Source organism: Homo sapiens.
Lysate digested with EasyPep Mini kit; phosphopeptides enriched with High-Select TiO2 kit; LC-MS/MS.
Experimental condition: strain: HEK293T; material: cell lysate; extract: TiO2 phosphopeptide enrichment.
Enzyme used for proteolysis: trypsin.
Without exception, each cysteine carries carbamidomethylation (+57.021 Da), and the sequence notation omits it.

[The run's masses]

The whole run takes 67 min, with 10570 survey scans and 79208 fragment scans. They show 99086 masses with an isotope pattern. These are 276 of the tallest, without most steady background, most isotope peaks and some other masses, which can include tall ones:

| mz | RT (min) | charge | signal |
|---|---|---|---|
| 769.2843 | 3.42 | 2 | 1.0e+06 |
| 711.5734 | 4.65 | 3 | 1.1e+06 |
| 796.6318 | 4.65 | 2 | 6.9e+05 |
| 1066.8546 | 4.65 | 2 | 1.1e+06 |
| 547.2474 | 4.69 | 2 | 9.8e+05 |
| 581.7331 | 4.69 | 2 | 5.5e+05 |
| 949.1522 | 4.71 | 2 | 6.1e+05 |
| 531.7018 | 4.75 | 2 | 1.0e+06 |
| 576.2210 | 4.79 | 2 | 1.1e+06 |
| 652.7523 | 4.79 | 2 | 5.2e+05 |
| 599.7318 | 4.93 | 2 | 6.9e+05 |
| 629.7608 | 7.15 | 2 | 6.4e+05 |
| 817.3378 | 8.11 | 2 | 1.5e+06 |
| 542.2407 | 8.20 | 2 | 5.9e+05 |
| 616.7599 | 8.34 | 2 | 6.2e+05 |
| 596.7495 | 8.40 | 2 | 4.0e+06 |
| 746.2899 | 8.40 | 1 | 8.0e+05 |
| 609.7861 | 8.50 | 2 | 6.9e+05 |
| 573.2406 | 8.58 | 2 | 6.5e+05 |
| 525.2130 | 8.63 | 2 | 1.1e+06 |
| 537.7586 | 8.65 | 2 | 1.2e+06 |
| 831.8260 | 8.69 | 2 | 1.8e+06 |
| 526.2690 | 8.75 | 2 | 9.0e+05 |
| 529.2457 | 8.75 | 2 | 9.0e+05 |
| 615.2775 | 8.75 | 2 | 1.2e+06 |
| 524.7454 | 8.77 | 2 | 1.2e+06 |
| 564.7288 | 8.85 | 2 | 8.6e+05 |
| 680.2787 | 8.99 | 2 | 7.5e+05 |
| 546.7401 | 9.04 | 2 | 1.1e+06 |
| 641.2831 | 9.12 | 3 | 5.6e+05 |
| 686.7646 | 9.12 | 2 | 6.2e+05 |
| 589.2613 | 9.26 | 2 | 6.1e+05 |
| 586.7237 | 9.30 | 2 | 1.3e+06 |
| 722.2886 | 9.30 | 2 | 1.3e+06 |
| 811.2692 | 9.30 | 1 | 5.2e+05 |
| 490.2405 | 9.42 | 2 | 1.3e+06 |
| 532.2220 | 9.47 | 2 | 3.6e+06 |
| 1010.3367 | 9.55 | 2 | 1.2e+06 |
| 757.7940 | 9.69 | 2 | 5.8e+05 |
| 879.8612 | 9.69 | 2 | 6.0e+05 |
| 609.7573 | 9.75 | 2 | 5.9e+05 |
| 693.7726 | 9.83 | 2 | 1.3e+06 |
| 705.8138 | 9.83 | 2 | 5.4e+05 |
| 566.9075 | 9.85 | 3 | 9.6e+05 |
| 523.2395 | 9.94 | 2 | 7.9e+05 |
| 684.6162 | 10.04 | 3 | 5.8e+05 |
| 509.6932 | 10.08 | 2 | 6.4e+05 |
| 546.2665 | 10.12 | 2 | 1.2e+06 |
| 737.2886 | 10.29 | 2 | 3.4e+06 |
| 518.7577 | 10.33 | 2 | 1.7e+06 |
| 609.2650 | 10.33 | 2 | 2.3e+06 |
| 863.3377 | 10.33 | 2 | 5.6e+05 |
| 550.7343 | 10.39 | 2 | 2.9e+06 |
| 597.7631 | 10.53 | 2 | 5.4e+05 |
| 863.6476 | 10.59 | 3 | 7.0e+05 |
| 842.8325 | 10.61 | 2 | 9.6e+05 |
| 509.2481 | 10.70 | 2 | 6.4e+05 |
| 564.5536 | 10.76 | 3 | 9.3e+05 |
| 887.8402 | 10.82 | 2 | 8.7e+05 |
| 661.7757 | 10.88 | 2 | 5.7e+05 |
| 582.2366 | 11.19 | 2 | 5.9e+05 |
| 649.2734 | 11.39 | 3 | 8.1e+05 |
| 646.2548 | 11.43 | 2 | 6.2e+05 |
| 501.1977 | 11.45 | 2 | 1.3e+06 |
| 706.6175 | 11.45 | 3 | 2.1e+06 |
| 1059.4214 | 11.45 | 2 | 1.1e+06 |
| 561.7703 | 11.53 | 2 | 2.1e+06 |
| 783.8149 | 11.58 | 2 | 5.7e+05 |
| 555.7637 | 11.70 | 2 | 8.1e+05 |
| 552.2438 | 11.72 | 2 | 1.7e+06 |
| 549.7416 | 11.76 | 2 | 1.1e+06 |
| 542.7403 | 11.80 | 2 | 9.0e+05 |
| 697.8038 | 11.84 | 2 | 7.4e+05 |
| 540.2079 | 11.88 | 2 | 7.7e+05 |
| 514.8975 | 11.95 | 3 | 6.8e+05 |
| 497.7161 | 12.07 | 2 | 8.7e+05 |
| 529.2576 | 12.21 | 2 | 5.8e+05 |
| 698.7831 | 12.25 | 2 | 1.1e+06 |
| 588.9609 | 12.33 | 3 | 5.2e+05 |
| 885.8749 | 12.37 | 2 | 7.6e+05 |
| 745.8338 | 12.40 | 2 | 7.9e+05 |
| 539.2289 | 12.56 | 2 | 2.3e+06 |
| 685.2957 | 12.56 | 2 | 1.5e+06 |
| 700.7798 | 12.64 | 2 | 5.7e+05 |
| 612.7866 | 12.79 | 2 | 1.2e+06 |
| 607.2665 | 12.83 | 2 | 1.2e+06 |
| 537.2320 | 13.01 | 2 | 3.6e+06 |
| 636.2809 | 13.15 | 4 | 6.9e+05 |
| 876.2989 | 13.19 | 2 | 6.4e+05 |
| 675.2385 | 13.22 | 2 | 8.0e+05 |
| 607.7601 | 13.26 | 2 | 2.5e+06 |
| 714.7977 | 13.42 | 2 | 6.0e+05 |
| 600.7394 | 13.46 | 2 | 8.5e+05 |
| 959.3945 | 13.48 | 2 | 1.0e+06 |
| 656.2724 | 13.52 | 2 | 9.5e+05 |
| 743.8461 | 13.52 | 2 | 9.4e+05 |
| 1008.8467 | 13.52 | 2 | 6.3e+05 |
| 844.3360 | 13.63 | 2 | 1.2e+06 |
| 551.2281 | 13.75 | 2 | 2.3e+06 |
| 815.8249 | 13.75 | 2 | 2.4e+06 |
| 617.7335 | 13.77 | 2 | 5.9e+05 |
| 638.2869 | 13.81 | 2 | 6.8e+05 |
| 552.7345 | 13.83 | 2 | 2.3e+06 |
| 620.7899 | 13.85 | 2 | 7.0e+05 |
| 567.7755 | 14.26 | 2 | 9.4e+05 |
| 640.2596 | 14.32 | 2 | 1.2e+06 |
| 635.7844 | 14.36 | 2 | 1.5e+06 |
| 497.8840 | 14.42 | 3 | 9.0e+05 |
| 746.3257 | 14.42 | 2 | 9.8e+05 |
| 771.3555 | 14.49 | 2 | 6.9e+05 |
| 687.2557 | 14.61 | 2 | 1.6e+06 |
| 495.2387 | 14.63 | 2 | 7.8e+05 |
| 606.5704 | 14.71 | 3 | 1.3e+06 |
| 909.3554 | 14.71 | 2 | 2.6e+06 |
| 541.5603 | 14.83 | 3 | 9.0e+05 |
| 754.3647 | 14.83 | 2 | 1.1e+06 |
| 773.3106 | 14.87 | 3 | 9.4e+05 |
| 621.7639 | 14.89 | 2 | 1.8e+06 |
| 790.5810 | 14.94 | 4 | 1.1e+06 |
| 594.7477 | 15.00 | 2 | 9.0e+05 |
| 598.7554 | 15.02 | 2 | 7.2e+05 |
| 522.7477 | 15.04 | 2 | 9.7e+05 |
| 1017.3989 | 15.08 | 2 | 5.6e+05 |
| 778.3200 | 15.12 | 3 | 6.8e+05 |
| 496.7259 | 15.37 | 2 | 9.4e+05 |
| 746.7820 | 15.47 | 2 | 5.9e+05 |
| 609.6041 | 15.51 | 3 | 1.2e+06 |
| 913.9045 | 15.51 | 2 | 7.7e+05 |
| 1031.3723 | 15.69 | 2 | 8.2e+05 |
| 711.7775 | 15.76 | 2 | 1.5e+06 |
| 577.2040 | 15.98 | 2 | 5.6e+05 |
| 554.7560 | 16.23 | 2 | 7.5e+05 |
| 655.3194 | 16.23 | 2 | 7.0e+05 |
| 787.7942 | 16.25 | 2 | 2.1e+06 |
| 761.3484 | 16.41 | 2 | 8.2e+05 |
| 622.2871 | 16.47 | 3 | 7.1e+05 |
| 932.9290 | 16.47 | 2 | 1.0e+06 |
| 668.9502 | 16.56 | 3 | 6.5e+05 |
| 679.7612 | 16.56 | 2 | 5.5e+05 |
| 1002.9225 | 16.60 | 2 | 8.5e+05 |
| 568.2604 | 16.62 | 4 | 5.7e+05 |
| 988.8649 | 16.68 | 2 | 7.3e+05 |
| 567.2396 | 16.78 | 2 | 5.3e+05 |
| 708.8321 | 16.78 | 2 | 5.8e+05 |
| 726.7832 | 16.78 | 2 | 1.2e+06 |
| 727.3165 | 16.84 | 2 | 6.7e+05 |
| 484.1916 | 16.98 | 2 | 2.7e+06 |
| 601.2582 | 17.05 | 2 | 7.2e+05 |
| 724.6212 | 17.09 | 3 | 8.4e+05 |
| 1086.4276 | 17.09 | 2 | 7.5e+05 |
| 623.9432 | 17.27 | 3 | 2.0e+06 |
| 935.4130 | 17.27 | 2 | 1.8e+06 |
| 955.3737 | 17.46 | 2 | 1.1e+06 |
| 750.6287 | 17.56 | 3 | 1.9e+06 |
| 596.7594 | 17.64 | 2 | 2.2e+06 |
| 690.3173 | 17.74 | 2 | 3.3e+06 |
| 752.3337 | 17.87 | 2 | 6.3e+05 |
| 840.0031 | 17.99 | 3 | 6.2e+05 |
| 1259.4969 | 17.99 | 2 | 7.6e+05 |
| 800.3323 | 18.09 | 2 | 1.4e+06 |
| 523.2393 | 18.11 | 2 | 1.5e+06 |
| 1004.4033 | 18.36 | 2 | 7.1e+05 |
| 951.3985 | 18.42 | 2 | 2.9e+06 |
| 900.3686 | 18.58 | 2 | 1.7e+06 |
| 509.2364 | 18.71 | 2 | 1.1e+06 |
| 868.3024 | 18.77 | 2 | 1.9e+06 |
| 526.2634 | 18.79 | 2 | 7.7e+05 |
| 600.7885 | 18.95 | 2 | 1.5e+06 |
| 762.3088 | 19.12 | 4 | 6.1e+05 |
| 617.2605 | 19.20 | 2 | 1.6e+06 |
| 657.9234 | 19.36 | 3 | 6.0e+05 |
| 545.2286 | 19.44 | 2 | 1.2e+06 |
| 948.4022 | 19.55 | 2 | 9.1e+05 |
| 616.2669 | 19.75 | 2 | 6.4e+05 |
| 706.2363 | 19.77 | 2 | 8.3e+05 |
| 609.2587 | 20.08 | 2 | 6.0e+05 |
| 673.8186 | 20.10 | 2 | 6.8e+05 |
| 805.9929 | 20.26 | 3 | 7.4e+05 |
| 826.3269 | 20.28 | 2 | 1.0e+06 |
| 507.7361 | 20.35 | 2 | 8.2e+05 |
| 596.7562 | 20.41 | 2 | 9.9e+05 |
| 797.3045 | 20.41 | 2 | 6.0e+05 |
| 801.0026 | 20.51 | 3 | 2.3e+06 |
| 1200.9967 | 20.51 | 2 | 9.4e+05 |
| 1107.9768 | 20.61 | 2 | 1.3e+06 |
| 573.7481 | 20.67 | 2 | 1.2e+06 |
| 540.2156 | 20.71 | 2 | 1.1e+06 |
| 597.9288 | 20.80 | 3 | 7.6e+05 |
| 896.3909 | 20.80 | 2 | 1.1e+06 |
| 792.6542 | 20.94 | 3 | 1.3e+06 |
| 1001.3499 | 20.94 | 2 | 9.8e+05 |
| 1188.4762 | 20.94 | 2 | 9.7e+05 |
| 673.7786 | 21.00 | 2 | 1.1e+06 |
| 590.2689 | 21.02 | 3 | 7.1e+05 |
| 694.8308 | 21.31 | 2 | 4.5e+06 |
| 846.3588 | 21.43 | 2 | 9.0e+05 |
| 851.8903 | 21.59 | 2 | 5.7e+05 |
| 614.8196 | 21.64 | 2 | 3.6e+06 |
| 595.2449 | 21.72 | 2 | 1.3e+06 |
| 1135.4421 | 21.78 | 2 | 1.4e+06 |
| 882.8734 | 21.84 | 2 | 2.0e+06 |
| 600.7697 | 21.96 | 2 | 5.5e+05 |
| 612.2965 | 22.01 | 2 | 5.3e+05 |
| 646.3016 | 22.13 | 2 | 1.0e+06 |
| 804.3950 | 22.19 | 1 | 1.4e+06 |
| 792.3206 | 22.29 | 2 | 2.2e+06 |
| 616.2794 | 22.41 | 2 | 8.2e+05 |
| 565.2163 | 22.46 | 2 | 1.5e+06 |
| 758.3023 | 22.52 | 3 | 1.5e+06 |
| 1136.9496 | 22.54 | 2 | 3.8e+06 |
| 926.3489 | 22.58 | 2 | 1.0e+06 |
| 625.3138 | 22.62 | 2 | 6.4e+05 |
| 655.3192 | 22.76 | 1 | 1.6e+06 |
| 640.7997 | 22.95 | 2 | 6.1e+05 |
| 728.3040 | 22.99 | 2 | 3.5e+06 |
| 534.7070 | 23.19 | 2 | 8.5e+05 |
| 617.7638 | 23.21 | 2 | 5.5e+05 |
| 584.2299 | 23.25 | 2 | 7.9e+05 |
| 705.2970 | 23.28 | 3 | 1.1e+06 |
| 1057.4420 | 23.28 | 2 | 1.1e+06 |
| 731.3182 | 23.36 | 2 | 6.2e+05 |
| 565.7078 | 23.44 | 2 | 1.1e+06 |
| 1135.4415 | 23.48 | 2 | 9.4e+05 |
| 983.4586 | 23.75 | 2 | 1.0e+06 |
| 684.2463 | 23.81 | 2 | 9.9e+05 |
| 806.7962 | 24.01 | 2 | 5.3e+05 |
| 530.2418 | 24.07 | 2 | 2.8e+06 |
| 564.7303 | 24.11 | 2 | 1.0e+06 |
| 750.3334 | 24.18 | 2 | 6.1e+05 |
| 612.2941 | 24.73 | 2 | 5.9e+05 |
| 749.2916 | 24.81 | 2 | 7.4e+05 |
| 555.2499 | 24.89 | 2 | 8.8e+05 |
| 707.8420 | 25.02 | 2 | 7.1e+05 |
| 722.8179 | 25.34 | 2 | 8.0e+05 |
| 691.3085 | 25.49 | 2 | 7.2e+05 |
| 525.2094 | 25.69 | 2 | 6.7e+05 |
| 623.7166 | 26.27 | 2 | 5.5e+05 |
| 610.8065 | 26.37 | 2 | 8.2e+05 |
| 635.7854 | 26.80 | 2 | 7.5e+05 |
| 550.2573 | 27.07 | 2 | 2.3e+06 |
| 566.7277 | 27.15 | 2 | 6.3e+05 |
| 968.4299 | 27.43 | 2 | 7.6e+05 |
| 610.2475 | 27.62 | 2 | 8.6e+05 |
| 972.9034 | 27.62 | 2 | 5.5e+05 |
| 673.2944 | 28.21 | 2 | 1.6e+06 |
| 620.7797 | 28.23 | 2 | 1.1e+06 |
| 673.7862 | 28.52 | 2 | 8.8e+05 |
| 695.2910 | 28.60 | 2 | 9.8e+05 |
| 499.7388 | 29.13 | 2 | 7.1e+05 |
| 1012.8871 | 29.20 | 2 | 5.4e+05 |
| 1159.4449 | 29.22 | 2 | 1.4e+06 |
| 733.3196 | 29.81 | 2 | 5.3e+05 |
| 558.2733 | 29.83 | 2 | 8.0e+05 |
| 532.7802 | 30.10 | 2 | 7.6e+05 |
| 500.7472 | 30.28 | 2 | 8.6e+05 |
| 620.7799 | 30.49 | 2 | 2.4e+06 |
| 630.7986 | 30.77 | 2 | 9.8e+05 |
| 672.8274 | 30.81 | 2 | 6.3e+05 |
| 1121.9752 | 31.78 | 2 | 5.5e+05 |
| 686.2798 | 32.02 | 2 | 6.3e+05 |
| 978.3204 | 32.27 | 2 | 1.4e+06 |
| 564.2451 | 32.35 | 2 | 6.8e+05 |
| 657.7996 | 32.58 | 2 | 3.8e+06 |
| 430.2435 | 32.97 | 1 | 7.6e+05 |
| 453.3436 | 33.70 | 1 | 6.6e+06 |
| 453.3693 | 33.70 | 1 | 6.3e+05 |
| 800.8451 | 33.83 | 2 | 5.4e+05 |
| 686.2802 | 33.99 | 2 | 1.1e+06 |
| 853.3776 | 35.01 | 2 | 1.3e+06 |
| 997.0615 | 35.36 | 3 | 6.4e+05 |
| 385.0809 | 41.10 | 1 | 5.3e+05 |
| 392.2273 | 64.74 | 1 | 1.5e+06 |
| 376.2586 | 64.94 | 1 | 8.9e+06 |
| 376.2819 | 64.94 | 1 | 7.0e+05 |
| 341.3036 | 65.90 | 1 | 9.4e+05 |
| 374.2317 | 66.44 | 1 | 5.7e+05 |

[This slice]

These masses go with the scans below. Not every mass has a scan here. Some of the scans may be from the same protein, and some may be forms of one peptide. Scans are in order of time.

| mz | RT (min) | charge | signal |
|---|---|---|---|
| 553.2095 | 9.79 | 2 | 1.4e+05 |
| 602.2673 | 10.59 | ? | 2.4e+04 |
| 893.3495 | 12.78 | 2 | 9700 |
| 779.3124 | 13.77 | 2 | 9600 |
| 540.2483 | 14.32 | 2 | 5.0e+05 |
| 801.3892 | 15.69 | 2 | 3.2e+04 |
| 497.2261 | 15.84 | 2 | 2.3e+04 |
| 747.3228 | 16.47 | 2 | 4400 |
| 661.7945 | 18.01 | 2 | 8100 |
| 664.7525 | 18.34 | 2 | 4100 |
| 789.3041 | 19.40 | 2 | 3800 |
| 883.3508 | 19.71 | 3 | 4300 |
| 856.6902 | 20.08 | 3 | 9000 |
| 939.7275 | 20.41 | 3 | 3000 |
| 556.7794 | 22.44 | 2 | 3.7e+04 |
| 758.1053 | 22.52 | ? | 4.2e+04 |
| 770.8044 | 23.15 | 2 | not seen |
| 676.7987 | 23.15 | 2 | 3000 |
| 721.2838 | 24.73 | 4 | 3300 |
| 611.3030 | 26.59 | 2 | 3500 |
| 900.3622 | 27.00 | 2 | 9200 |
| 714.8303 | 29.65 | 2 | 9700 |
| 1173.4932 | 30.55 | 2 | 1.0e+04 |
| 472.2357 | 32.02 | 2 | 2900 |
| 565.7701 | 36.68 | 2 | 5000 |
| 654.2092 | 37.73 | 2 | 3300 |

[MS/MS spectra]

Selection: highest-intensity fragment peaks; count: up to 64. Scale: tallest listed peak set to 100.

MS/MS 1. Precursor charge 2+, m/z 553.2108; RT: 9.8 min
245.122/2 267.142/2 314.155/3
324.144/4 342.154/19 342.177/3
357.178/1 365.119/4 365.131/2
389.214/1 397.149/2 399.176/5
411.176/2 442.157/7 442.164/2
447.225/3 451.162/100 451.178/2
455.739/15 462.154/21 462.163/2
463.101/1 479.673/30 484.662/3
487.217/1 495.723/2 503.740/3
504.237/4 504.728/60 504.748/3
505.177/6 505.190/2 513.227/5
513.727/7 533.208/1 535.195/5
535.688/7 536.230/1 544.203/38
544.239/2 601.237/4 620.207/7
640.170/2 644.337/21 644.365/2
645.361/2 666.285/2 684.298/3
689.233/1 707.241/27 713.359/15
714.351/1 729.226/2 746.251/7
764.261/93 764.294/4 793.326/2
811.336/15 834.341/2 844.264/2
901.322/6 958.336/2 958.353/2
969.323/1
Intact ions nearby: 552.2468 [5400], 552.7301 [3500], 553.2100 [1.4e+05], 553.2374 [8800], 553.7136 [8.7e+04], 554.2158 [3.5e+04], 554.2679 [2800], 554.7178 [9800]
Proposed peptides: {"FGHGSDY[+79.9663]SR": "99%"}
Protein: SAFB-like transcription modulator (SLTM, Q9NWH9)
What each peak is: 505.177 = y3; 620.207 = y4; 707.241 = y5; 764.261 = y6; 901.322 = y7; 451.162 = y7^2+; 958.336 = y8; 479.673 = y8^2+; 342.154 = b3; 399.176 = b4; 601.237 = b6; 844.264 = b7; 245.122 = y2-NH3; 689.233 = y5-H2O; 746.251 = y6-H2O; 442.157 = y7-H2O^2+; 324.144 = b3-H2O; 544.203 = precursor-H2O^2+; 397.149 = HGSD internal

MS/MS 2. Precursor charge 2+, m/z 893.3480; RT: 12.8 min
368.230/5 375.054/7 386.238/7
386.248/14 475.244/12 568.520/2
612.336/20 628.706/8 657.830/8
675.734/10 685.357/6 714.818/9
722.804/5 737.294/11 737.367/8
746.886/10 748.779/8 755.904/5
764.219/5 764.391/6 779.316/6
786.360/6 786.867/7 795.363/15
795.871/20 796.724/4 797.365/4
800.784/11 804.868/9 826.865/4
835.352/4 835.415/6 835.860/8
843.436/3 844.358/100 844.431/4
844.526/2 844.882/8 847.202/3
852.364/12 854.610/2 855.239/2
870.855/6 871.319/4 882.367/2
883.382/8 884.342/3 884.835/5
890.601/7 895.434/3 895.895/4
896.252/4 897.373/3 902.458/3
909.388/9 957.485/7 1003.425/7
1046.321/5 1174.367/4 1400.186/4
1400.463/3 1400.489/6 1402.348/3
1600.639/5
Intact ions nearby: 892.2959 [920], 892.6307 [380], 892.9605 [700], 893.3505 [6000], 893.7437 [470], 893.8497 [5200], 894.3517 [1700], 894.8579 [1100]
Proposed peptides: {"VS[+79.9663]SSRSVS[+79.9663]GS[+79.9663]PEPAAK": "10%", "VSS[+79.9663]SRSVS[+79.9663]GS[+79.9663]PEPAAK": "10%", "VSSSRS[+79.9663]VS[+79.9663]GS[+79.9663]PEPAAK": "5%", "VSSS[+79.9663]RSVS[+79.9663]GS[+79.9663]PEPAAK": "5%"}
Protein: Serine/arginine repetitive matrix protein 1 (SRRM1, Q8IYB3), if the peptide is right
What each peak is, taking the likeliest candidate: 386.238 = y4; 612.336 = y6; 1174.367 = b10; 1400.463 = b12; 368.230 = y4-H2O; 685.357 = b7-H3PO4; 852.364 = b8-H3PO4; 909.388 = b9-H3PO4; 844.358 = precursor-H3PO4^2+; 884.342 = precursor-H2O^2+; 884.835 = precursor-NH3^2+

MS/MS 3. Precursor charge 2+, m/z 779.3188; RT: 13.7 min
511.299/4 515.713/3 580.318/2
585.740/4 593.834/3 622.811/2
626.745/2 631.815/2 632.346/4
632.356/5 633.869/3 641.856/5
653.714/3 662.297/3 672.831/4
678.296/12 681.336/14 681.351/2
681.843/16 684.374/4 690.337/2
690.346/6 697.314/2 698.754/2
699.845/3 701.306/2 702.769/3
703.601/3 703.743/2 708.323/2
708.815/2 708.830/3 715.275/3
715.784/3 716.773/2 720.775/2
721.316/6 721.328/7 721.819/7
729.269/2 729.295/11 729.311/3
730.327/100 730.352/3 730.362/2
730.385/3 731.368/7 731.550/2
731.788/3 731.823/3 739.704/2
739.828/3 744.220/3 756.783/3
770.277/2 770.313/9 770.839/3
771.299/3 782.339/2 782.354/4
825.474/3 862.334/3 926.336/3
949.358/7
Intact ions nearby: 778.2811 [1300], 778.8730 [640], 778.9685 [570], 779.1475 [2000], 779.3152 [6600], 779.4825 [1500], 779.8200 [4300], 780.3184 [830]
Proposed peptides: {"S[+79.9663]RVSVS[+79.9663]PGRTS[+79.9663]GK": "35%", "S[+79.9663]RVSVS[+79.9663]PGRT[+79.9663]SGK": "15%", "SRVS[+79.9663]VS[+79.9663]PGRTS[+79.9663]GK": "5%"}
Protein: Serine/arginine repetitive matrix protein 1 (SRRM1, Q8IYB3), if the peptide is right
What each peak is, taking the likeliest candidate: 782.354 = y7; 949.358 = y8; 684.374 = y7-H3PO4; 515.713 = y9-H2O^2+; 511.299 = b5-H3PO4; 678.296 = b6-H3PO4; 585.740 = b10-NH3^2+; 730.327 = precursor-H3PO4^2+; 770.313 = precursor-H2O^2+

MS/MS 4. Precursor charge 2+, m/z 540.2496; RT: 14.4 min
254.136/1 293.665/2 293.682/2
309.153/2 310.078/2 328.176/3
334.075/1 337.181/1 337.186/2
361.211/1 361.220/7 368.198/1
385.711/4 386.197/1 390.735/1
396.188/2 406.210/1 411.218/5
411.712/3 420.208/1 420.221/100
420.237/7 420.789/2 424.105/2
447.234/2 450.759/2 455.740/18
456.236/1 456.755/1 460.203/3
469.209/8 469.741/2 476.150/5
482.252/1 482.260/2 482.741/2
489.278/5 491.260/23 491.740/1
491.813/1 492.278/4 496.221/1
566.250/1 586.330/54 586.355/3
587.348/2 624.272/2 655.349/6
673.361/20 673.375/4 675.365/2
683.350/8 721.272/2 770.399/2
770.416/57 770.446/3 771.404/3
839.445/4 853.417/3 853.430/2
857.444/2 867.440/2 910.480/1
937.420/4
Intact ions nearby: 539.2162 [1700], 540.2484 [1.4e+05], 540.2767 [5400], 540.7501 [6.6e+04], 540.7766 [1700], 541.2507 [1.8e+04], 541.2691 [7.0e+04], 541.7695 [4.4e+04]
Proposed peptides: {"AAS[+79.9663]PSPQSVR": "99%"}
Protein: Serine/arginine repetitive matrix protein 1 (SRRM1, Q8IYB3)
What each peak is: 361.220 = y3; 489.278 = y4; 586.330 = y5; 293.665 = y5^2+; 673.361 = y6; 337.186 = y6^2+; 770.416 = y7; 385.711 = y7^2+; 937.420 = y8; 469.209 = y8^2+; 310.078 = b3; 655.349 = y6-H2O; 328.176 = y6-H2O^2+; 839.445 = y8-H3PO4; 420.221 = y8-H3PO4^2+; 460.203 = y8-H2O^2+; 910.480 = y9-H3PO4; 455.740 = y9-H3PO4^2+; 496.221 = y9-NH3^2+; 309.153 = b4-H3PO4; 396.188 = b5-H3PO4; 476.150 = b5-H2O; 491.260 = precursor-H3PO4^2+

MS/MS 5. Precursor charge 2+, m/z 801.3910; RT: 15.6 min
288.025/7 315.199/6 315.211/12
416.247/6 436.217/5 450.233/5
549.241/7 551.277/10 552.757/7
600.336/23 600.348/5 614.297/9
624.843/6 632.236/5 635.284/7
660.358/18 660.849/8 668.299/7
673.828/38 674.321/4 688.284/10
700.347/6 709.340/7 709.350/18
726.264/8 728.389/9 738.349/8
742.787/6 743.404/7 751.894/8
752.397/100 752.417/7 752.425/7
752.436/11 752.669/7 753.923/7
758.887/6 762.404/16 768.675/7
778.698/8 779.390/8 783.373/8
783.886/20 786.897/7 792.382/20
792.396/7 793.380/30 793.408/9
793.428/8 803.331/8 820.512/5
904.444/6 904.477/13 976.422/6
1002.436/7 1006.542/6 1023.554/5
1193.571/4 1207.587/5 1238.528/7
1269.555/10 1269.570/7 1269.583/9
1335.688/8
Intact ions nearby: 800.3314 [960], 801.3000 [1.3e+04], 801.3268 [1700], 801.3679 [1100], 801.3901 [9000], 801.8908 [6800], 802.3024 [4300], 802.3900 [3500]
Proposed peptides: {"SPAPGAPTRS[+79.9663]PSTPAK": "80%", "SPAPGAPT[+79.9663]RSPSTPAK": "10%"}
Protein: Myb-binding protein 1A (MYBBP1A, Q9BQG0)
What each peak is, taking the likeliest candidate: 315.199 = y3; 416.247 = y4; 600.336 = y6; 673.828 = y13^2+; 709.350 = y14^2+; 1002.436 = b10; 1023.554 = y10-H3PO4; 552.757 = y10-NH3^2+; 624.843 = y13-H3PO4^2+; 660.358 = y14-H3PO4^2+; 700.347 = y14-H2O^2+; 904.477 = b10-H3PO4; 1269.555 = b13-H2O; 635.284 = b13-H2O^2+; 752.397 = precursor-H3PO4^2+; 792.382 = precursor-H2O^2+

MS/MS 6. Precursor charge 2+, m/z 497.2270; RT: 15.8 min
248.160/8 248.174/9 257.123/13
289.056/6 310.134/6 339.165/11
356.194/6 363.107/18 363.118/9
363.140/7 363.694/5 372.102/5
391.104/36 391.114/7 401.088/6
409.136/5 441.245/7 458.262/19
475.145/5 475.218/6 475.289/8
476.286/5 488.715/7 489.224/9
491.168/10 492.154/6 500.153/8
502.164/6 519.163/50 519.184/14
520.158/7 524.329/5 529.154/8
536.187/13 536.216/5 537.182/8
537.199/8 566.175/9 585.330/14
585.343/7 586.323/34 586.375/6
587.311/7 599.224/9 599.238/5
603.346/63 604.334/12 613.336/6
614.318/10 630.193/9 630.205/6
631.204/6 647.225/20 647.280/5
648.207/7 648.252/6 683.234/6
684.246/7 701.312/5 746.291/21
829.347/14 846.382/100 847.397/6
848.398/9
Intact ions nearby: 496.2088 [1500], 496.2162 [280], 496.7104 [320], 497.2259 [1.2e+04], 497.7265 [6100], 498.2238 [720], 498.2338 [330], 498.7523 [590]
Proposed peptides: {"FY[+79.9663]QQVTK": "99%"}
Protein: Protein transport protein Sec16A (SEC16A, O15027)
What each peak is: 248.160 = y2; 475.289 = y4; 603.346 = y5; 846.382 = y6; 391.104 = b2; 519.163 = b3; 647.225 = b4; 746.291 = b5; 458.262 = y4-NH3; 585.330 = y5-H2O; 586.323 = y5-NH3; 829.347 = y6-NH3; 630.193 = b4-NH3; 363.107 = a2; 491.168 = a3; 488.715 = precursor-NH3^2+; 257.123 = QQ internal; 356.194 = QQV internal; 500.153 = Y[+79.9663]QQ internal; 599.224 = Y[+79.9663]QQV internal

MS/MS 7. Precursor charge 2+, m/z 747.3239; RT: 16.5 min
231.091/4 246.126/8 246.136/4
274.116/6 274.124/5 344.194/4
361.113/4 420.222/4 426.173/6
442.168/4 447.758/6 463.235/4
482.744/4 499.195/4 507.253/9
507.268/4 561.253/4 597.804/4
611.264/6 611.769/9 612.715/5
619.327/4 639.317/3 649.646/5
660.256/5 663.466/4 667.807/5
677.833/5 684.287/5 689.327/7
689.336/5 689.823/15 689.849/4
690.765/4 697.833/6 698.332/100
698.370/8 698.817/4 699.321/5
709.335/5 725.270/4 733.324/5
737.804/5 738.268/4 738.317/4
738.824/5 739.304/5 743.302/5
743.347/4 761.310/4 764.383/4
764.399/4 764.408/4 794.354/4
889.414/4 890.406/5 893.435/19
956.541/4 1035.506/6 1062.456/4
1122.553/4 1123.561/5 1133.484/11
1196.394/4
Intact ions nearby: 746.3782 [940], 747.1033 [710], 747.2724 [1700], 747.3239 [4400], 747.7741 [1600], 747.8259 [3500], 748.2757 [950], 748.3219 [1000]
Proposed peptides: {"CLSAAEEKYS[+79.9663]QK": "99%"}
Protein: Isoform 2 of Tropomyosin alpha-3 chain (TPM3, P06753-2) (or a close relative)
What each peak is: 442.168 = y3; 733.324 = y5; 1062.456 = y8; 1133.484 = y9; 274.124 = b2; 761.310 = b7; 889.414 = b8; 344.194 = y3-H3PO4; 507.253 = y4-H3PO4; 764.399 = y6-H3PO4; 893.435 = y7-H3PO4; 482.744 = y8-H3PO4^2+; 1035.506 = y9-H3PO4; 1122.553 = y10-H3PO4; 743.302 = b7-H2O; 561.253 = b10-H3PO4^2+; 246.126 = a2; 698.332 = precursor-H3PO4^2+; 738.317 = precursor-H2O^2+; 738.824 = precursor-H2O^2+ isotope; 1123.561 = y10-H3PO4 isotope

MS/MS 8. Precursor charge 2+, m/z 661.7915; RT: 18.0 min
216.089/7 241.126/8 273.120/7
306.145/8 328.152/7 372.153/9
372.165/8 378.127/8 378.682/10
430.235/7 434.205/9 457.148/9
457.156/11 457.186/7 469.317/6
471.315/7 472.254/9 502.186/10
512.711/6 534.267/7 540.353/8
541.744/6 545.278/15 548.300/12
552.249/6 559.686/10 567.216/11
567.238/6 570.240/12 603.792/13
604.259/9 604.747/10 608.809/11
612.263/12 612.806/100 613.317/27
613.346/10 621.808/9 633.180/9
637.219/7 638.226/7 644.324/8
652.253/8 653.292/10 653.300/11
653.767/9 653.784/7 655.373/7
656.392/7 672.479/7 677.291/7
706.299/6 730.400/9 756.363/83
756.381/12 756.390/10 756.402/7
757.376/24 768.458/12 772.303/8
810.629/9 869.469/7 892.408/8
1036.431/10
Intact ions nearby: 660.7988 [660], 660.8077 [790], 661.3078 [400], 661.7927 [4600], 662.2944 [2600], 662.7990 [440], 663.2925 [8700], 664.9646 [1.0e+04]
Proposed peptides: {"GTQS[+79.9663]IPNDSPAR": "85%"}
Protein: Coordinator of PRMT5 and differentiation stimulator (COPRS, Q9NQ92)
What each peak is: 430.235 = y4; 545.278 = y5; 756.363 = y7; 378.682 = y7^2+; 1036.431 = y9; 567.216 = b5; 612.806 = precursor-H3PO4^2+

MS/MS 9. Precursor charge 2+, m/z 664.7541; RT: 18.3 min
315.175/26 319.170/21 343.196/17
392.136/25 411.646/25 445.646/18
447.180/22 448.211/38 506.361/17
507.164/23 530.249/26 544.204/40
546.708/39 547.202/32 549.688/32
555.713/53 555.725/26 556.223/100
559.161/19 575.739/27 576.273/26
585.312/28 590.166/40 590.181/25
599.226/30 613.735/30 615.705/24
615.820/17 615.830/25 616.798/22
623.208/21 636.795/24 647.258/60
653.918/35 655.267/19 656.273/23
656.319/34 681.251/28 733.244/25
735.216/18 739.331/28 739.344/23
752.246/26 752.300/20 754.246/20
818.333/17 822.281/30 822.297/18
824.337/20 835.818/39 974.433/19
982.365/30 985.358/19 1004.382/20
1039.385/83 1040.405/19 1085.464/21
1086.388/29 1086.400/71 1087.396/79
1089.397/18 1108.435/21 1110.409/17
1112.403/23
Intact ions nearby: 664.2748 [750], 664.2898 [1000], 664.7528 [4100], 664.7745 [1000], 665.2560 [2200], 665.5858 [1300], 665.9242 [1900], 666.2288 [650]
Proposed peptides: {"SMAGY[+79.9663]YQESGR": "99%"}
Protein: ATP-dependent DNA helicase Q5 (RECQL5, O94762)
What each peak is: 319.170 = y3; 448.211 = y4; 576.273 = y5; 739.331 = y6; 982.365 = y7; 1039.385 = y8; 1110.409 = y9; 555.713 = y9^2+; 590.166 = b5; 546.708 = y9-H2O^2+; 547.202 = y9-NH3^2+; 735.216 = b6-H2O

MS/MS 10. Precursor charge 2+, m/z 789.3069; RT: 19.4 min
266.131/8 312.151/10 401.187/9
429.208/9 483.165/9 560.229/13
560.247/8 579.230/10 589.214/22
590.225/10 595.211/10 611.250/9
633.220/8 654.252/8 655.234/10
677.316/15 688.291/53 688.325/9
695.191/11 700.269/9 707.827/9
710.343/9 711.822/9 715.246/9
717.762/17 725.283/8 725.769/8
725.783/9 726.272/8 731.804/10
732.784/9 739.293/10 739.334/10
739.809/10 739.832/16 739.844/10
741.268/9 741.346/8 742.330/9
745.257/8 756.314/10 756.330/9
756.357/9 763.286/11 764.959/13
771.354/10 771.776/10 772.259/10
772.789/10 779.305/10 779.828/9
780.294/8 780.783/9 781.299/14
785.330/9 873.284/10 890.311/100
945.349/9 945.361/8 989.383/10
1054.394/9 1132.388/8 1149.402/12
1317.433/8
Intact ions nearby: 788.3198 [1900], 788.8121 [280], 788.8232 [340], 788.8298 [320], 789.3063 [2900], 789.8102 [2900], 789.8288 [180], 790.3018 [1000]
Proposed peptides: {"GAHYCVPCY[+79.9663]ENK": "90%"}
Protein: Four and a half LIM domains protein 3 (FHL3, Q13643)
What each peak is: 633.220 = y4; 890.311 = y6; 989.383 = y7; 1149.402 = y8; 725.283 = y10^2+; 589.214 = b5; 688.291 = b6; 785.330 = b7; 945.361 = b8; 1317.433 = b10; 873.284 = y6-NH3; 1132.388 = y8-NH3; 780.294 = precursor-H2O^2+; 780.783 = precursor-NH3^2+; 560.229 = HYCV internal; 725.783 = y10^2+ isotope

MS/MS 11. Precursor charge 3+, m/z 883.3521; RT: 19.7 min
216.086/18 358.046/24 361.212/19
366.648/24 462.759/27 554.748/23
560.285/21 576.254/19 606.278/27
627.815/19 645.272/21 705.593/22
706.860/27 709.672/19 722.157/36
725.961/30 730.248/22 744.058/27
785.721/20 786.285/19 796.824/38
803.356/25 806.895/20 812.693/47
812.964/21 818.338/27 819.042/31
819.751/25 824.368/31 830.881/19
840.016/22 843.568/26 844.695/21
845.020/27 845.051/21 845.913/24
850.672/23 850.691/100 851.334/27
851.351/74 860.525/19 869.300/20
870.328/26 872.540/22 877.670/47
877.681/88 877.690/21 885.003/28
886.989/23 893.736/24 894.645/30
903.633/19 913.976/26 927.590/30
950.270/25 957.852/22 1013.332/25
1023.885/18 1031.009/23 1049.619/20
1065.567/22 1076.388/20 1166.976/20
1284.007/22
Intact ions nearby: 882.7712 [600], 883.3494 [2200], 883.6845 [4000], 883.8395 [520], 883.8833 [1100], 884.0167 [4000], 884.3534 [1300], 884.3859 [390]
Proposed peptides: no confident match

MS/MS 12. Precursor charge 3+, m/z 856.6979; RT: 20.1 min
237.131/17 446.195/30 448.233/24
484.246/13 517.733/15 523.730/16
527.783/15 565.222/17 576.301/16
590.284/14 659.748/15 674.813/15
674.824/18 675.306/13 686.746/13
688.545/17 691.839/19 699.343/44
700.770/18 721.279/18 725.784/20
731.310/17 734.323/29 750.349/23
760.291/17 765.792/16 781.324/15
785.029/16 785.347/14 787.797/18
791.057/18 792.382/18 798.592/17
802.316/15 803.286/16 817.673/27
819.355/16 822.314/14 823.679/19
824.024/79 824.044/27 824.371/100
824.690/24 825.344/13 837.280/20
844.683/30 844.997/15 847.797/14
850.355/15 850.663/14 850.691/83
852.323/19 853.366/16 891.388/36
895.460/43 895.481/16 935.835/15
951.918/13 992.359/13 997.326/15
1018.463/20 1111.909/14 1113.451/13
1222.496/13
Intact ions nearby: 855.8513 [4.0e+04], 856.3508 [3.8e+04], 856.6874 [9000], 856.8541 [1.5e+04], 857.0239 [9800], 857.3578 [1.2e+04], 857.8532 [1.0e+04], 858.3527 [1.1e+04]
Proposed peptides: unknown

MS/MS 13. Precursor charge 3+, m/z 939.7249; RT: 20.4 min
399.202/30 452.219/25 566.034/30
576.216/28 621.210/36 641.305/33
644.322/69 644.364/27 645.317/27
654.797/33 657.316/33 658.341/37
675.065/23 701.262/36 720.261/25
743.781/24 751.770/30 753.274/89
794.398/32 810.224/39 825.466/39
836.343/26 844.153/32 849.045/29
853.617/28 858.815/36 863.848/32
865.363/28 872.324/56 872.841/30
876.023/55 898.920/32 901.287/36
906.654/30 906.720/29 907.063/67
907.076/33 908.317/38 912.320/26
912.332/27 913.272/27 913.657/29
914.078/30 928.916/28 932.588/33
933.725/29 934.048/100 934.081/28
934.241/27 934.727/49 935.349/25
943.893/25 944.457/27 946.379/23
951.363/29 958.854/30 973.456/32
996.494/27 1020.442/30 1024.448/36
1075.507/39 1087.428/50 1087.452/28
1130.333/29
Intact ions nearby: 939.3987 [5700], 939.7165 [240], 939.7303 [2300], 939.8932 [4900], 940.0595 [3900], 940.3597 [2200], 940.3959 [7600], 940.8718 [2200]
Proposed peptides: {"RKS[+79.9663]EDGT[+79.9663]PAEDGTPAATGGSQPPSMGR": "30%", "RKSEDGT[+79.9663]PAEDGT[+79.9663]PAATGGSQPPSMGR": "20%", "RKS[+79.9663]EDGTPAEDGT[+79.9663]PAATGGSQPPSMGR": "5%"}
Protein: Myb-binding protein 1A (MYBBP1A, Q9BQG0), if the peptide is right
What each peak is, taking the likeliest candidate: 644.322 = y6; 973.456 = y10; 657.316 = y14^2+; 872.324 = b16^2+; 951.363 = b18^2+; 1087.428 = b21^2+; 836.343 = b7-H3PO4; 743.781 = b13-H2O^2+; 907.063 = precursor-H3PO4^3+; 933.725 = precursor-H2O^3+; 934.048 = precursor-NH3^3+

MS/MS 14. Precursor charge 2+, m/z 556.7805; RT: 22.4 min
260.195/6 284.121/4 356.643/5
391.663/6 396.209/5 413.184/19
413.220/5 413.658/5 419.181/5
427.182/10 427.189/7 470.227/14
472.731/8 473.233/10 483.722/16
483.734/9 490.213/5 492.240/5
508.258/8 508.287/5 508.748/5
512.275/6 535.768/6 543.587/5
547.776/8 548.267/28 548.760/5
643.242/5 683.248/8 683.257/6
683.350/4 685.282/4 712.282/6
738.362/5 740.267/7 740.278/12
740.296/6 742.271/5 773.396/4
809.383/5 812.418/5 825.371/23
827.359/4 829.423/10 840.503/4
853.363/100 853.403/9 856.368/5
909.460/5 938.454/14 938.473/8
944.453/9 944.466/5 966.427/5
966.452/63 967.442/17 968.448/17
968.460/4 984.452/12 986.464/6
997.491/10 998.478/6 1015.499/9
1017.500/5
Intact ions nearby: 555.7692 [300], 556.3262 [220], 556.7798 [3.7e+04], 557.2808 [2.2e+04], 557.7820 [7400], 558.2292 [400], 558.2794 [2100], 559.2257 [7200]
Proposed peptides: {"PADRY[+79.9663]GLLK": "99%"}
Protein: Myb-binding protein 1A (MYBBP1A, Q9BQG0)
What each peak is: 260.195 = y2; 829.423 = y6; 944.466 = y7; 472.731 = y7^2+; 1015.499 = y8; 508.258 = y8^2+; 284.121 = b3; 683.257 = b5; 740.278 = b6; 853.363 = b7; 427.182 = b7^2+; 966.452 = b8; 483.722 = b8^2+; 812.418 = y6-NH3; 997.491 = y8-H2O; 998.478 = y8-NH3; 712.282 = a6; 825.371 = a7; 938.454 = a8; 547.776 = precursor-H2O^2+; 548.267 = precursor-NH3^2+

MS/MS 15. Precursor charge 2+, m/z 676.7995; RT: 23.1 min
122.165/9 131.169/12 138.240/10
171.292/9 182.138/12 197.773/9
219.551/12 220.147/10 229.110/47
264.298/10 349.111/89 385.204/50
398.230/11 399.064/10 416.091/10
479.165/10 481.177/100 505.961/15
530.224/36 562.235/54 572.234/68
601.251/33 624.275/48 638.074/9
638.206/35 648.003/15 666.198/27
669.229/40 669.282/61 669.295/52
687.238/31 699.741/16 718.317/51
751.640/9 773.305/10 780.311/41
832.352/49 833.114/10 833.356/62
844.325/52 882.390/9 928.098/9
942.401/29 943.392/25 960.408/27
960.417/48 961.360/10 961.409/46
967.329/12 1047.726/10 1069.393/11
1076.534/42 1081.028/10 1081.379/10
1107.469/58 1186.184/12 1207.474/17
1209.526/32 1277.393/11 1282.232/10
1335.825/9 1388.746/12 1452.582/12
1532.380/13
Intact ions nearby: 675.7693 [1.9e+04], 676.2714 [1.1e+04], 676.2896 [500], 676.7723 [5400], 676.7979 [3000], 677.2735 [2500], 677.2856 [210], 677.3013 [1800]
Proposed peptides: {"GSTFQNTY[+79.9663]NLK": "90%"}
Protein: Serine/threonine-protein phosphatase 2A regulatory subunit B'' subunit alpha (PPP2R3A, Q06190)
What each peak is: 718.317 = y5; 832.352 = y6; 960.417 = y7; 1107.469 = y8; 942.401 = y7-H2O; 943.392 = y7-NH3; 961.360 = b8-H2O

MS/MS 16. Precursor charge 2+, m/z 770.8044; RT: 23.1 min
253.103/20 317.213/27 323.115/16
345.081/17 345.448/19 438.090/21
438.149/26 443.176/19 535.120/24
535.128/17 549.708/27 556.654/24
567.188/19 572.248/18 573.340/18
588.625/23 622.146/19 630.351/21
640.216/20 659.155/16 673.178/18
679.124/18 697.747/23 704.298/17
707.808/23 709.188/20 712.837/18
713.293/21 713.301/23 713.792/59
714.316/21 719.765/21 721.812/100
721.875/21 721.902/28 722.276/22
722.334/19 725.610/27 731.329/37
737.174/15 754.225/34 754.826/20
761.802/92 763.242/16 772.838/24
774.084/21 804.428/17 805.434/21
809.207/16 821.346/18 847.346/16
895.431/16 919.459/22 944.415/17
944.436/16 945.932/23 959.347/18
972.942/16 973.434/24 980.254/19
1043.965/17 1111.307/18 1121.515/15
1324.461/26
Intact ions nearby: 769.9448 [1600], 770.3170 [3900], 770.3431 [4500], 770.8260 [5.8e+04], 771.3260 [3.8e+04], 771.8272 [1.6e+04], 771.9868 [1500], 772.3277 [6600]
Proposed peptides: {"DHS[+79.9663]DSDDQMLVAK": "95%"}
Protein: G patch domain-containing protein 2 (GPATCH2, Q9NW75)
What each peak is: 317.213 = y3; 804.428 = y7; 919.459 = y8; 1121.515 = y10; 713.293 = y12^2+; 535.120 = b4; 622.146 = b5; 737.174 = b6; 980.254 = b8; 1111.307 = b9; 697.747 = b12^2+; 704.298 = y12-H2O^2+; 754.225 = b7-H3PO4; 721.812 = precursor-H3PO4^2+; 761.802 = precursor-H2O^2+

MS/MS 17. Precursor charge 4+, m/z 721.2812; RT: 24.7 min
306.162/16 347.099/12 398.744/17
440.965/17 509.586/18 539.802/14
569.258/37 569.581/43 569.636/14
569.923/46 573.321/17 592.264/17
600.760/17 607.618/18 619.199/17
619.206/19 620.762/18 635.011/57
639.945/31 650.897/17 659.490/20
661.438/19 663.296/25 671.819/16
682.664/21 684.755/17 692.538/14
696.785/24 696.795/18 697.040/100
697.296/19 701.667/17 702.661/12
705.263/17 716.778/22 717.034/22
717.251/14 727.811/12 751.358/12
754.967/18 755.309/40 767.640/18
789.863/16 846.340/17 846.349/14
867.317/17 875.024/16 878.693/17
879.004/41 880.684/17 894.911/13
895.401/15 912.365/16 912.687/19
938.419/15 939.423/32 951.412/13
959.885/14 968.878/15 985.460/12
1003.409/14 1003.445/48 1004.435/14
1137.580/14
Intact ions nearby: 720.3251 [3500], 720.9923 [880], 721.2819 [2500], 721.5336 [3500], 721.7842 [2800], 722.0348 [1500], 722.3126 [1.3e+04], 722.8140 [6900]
Proposed peptides: {"FTGS[+79.9663]FDDDPDPHRDPY[+79.9663]GEEVDRR": "35%", "FT[+79.9663]GSFDDDPDPHRDPY[+79.9663]GEEVDRR": "25%"}
Protein: Protein transport protein Sec16A (SEC16A, O15027), if the peptide is right
What each peak is, taking the likeliest candidate: 600.760 = y9^2+; 569.258 = y13^3+; 639.945 = y15^3+; 754.967 = y18^3+; 912.365 = y22^3+; 727.811 = y11-NH3^2+; 867.317 = b8-H3PO4; 696.785 = precursor-H3PO4^4+; 716.778 = precursor-H2O^4+; 717.034 = precursor-NH3^4+; 755.309 = y18^3+ isotope

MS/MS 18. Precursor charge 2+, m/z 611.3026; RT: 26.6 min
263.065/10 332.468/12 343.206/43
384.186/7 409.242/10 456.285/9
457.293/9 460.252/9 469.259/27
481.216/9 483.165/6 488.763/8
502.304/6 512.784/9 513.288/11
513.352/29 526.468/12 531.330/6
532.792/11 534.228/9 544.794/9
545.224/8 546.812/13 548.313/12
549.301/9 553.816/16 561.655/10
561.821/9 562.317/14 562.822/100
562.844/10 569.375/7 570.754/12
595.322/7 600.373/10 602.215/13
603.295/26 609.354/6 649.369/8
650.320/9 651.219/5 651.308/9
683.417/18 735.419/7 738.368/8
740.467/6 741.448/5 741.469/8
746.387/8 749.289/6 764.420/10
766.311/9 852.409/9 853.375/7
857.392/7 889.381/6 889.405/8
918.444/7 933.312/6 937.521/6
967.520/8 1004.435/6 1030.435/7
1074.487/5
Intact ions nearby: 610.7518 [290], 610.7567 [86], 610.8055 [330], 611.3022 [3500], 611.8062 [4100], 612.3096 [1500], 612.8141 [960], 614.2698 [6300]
Proposed peptides: {"VSS[+79.9663]QGNLIPAR": "90%", "VS[+79.9663]SQGNLIPAR": "5%"}
Protein: Disintegrin and metalloproteinase domain-containing protein 9 (ADAM9, Q13443)
What each peak is, taking the likeliest candidate: 343.206 = y3; 569.375 = y5; 683.417 = y6; 766.311 = b7; 937.521 = y9-H3PO4; 469.259 = y9-H3PO4^2+; 512.784 = y10-H3PO4^2+; 384.186 = b4-H3PO4; 749.289 = b7-NH3; 562.317 = precursor-H3PO4^2+; 513.288 = y10-H3PO4^2+ isotope

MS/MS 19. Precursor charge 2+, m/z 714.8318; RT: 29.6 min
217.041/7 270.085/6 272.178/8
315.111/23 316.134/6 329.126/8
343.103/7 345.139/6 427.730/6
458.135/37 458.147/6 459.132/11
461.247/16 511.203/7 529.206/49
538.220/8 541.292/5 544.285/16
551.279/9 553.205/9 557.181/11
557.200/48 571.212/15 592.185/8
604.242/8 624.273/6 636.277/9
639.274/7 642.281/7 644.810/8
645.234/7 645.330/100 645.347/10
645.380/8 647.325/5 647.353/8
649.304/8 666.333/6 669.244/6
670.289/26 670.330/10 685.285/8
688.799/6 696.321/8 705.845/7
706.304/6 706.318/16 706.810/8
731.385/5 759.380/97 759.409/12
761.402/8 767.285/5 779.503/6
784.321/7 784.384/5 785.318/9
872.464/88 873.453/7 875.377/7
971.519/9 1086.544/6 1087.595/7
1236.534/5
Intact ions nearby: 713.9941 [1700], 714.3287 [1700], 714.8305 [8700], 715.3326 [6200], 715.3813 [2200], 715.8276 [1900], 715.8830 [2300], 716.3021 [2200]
Proposed peptides: {"Y[+79.9663]VDVLNPSGTQR": "99%"}
Protein: Protein transport protein Sec16A (SEC16A, O15027)
What each peak is: 461.247 = y4; 645.330 = y6; 759.380 = y7; 872.464 = y8; 971.519 = y9; 1086.544 = y10; 343.103 = b2; 458.135 = b3; 557.200 = b4; 670.289 = b5; 784.321 = b6; 427.730 = y8-H2O^2+; 1236.534 = b11-H2O; 315.111 = a2; 529.206 = a4; 706.318 = precursor-NH3^2+

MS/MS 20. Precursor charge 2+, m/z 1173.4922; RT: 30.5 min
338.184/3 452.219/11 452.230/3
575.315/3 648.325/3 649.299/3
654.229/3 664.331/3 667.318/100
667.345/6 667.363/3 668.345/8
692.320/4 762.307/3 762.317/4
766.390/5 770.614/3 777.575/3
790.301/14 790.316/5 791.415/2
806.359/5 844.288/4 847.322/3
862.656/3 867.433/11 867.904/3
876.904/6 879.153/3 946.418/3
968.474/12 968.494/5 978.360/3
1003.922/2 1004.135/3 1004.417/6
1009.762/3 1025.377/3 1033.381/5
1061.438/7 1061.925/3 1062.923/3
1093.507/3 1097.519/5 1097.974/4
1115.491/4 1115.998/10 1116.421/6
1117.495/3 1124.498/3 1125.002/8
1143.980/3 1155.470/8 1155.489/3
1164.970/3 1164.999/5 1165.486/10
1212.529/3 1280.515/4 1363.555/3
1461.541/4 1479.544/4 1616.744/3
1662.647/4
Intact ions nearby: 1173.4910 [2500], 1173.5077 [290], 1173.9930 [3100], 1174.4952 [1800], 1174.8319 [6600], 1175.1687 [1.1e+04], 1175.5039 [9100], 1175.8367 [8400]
Proposed peptides: {"[-17.0265]-QIDSS[+79.9663]PVGGETDETTVSQNYR": "80%", "[-17.0265]-QIDS[+79.9663]SPVGGETDETTVSQNYR": "20%"}
Protein: Protein transport protein Sec16A (SEC16A, O15027)
What each peak is, taking the likeliest candidate: 338.184 = y2; 452.230 = y3; 667.318 = y5; 766.390 = y6; 867.433 = y7; 968.474 = y8; 1097.519 = y9; 1212.529 = y10; 876.904 = y16^2+; 1003.922 = y18^2+; 1061.438 = y19^2+; 790.301 = b7; 847.322 = b8; 1033.381 = b10; 1479.544 = b14; 649.299 = y5-H2O; 867.904 = y16-H2O^2+; 692.320 = b7-H3PO4; 806.359 = b9-H3PO4; 1116.421 = b11-H2O; 1280.515 = b13-H3PO4; 1461.541 = b14-H2O; 1662.647 = b16-NH3; 762.307 = a7; 1124.498 = precursor-H3PO4^2+; 1164.970 = precursor-NH3^2+

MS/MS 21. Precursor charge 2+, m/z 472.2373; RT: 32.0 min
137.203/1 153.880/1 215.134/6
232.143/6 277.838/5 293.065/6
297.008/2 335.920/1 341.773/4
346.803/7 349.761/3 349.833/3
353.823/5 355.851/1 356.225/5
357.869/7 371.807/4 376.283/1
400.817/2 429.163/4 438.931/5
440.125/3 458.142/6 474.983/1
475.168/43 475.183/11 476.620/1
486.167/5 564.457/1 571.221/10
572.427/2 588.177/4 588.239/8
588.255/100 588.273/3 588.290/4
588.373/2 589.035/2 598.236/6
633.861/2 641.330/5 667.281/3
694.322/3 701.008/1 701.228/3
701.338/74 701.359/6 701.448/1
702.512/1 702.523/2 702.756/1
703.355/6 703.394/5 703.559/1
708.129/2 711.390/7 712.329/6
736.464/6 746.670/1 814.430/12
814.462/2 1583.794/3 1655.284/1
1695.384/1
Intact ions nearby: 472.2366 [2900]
Proposed peptides: {"ELLLY[+79.9663]GR": "99%"}
Protein: Protein transport protein Sec16A (SEC16A, O15027)
What each peak is: 232.143 = y2; 475.168 = y3; 588.255 = y4; 701.338 = y5; 814.430 = y6; 712.329 = b5; 458.142 = y3-NH3; 571.221 = y4-NH3; 694.322 = b5-H2O

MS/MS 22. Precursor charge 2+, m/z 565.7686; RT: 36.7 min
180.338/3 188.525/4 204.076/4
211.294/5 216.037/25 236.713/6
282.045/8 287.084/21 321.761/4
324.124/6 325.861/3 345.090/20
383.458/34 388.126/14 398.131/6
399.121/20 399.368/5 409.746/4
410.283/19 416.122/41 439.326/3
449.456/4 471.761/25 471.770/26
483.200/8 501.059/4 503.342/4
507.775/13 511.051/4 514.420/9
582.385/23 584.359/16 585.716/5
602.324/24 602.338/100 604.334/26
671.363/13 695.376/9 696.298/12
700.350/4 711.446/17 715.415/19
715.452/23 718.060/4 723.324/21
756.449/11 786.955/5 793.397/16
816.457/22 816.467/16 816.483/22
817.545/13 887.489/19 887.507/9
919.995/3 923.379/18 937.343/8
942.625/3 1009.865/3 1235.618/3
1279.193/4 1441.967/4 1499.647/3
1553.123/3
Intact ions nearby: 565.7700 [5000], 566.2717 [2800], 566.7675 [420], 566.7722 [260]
Proposed peptides: {"Y[+79.9663]ATLPNIMK": "99%"}
Protein: Electron transfer flavoprotein subunit beta (ETFB, P38117)
What each peak is: 602.338 = y5; 715.415 = y6; 816.467 = y7; 887.507 = y8; 416.122 = b3; 287.084 = a2; 388.126 = a3

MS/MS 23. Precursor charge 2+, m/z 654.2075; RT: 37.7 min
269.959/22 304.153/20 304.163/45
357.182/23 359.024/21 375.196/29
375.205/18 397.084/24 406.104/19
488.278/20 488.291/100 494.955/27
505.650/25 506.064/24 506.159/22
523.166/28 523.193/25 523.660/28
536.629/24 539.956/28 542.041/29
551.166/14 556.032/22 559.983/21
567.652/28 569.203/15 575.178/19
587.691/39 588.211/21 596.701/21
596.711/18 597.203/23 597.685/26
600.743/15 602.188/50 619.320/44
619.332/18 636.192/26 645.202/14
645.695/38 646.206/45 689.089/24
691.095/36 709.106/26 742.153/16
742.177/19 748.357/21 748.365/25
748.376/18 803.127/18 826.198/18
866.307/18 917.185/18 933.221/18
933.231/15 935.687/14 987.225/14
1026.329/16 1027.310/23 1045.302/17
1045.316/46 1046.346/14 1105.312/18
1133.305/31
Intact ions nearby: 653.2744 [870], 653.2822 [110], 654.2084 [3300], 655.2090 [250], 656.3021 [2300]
Proposed peptides: {"MAY[+79.9663]EY[+79.9663]ADER": "90%"}
Protein: Small ribosomal subunit protein uS14m (MRPS14, O60783)
What each peak is: 304.163 = y2; 1105.312 = y7; 1133.305 = b8; 645.202 = precursor-H2O^2+; 645.695 = precursor-NH3^2+

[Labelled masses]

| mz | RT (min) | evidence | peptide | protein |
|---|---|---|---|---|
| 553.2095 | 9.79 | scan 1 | FGHGSDY[+79.9663]SR | SLTM |
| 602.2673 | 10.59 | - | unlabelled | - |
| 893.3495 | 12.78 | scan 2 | VS[+79.9663]SSRSVS[+79.9663]GS[+79.9663]PEPAAK (only a guess) | SRRM1, if the peptide is right |
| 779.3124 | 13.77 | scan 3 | S[+79.9663]RVSVS[+79.9663]PGRTS[+79.9663]GK (only a guess) | SRRM1, if the peptide is right |
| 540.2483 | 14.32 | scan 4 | AAS[+79.9663]PSPQSVR | SRRM1 |
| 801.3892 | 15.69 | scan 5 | SPAPGAPTRS[+79.9663]PSTPAK (site uncertain) | MYBBP1A |
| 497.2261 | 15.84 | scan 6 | FY[+79.9663]QQVTK | SEC16A |
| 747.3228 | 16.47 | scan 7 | CLSAAEEKYS[+79.9663]QK | TPM3 (or a close relative) |
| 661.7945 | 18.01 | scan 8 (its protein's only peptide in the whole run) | GTQS[+79.9663]IPNDSPAR | COPRS (rests on one peptide) |
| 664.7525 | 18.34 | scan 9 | SMAGY[+79.9663]YQESGR | RECQL5 |
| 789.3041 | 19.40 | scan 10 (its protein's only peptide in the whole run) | GAHYCVPCY[+79.9663]ENK | FHL3 (rests on one peptide) |
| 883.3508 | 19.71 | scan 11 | unlabelled | - |
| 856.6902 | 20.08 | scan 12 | unlabelled | - |
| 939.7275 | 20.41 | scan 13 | RKS[+79.9663]EDGT[+79.9663]PAEDGTPAATGGSQPPSMGR (only a guess) | MYBBP1A, if the peptide is right |
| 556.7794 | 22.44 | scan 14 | PADRY[+79.9663]GLLK | MYBBP1A |
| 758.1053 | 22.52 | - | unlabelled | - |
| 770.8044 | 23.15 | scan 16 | DHS[+79.9663]DSDDQMLVAK | GPATCH2 |
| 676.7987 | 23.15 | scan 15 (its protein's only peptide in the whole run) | GSTFQNTY[+79.9663]NLK | PPP2R3A (rests on one peptide) |
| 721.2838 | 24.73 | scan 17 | FTGS[+79.9663]FDDDPDPHRDPY[+79.9663]GEEVDRR (only a guess) | SEC16A, if the peptide is right |
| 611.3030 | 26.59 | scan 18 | VSS[+79.9663]QGNLIPAR (site uncertain) | ADAM9 |
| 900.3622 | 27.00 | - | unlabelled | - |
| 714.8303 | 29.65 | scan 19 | Y[+79.9663]VDVLNPSGTQR | SEC16A |
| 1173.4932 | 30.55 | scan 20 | [-17.0265]-QIDSS[+79.9663]PVGGETDETTVSQNYR (site uncertain) | SEC16A |
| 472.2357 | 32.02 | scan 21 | ELLLY[+79.9663]GR | SEC16A |
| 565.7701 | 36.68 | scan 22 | Y[+79.9663]ATLPNIMK | ETFB |
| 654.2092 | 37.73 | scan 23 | MAY[+79.9663]EY[+79.9663]ADER | MRPS14 |

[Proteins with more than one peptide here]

- Scans 5 and 14: 2 peptides of Myb-binding protein 1A (MYBBP1A, Q9BQG0). These scans cover residues 22-30 and 1232-1247 of its 1328 residues. Scan 13 may belong here too.
- Scans 6, 19, 20 and 21: 4 peptides of Protein transport protein Sec16A (SEC16A, O15027). These scans cover residues 565-585, 1040-1046, 1623-1629 and 2193-2204 of its 2357 residues. Scan 17 may belong here too.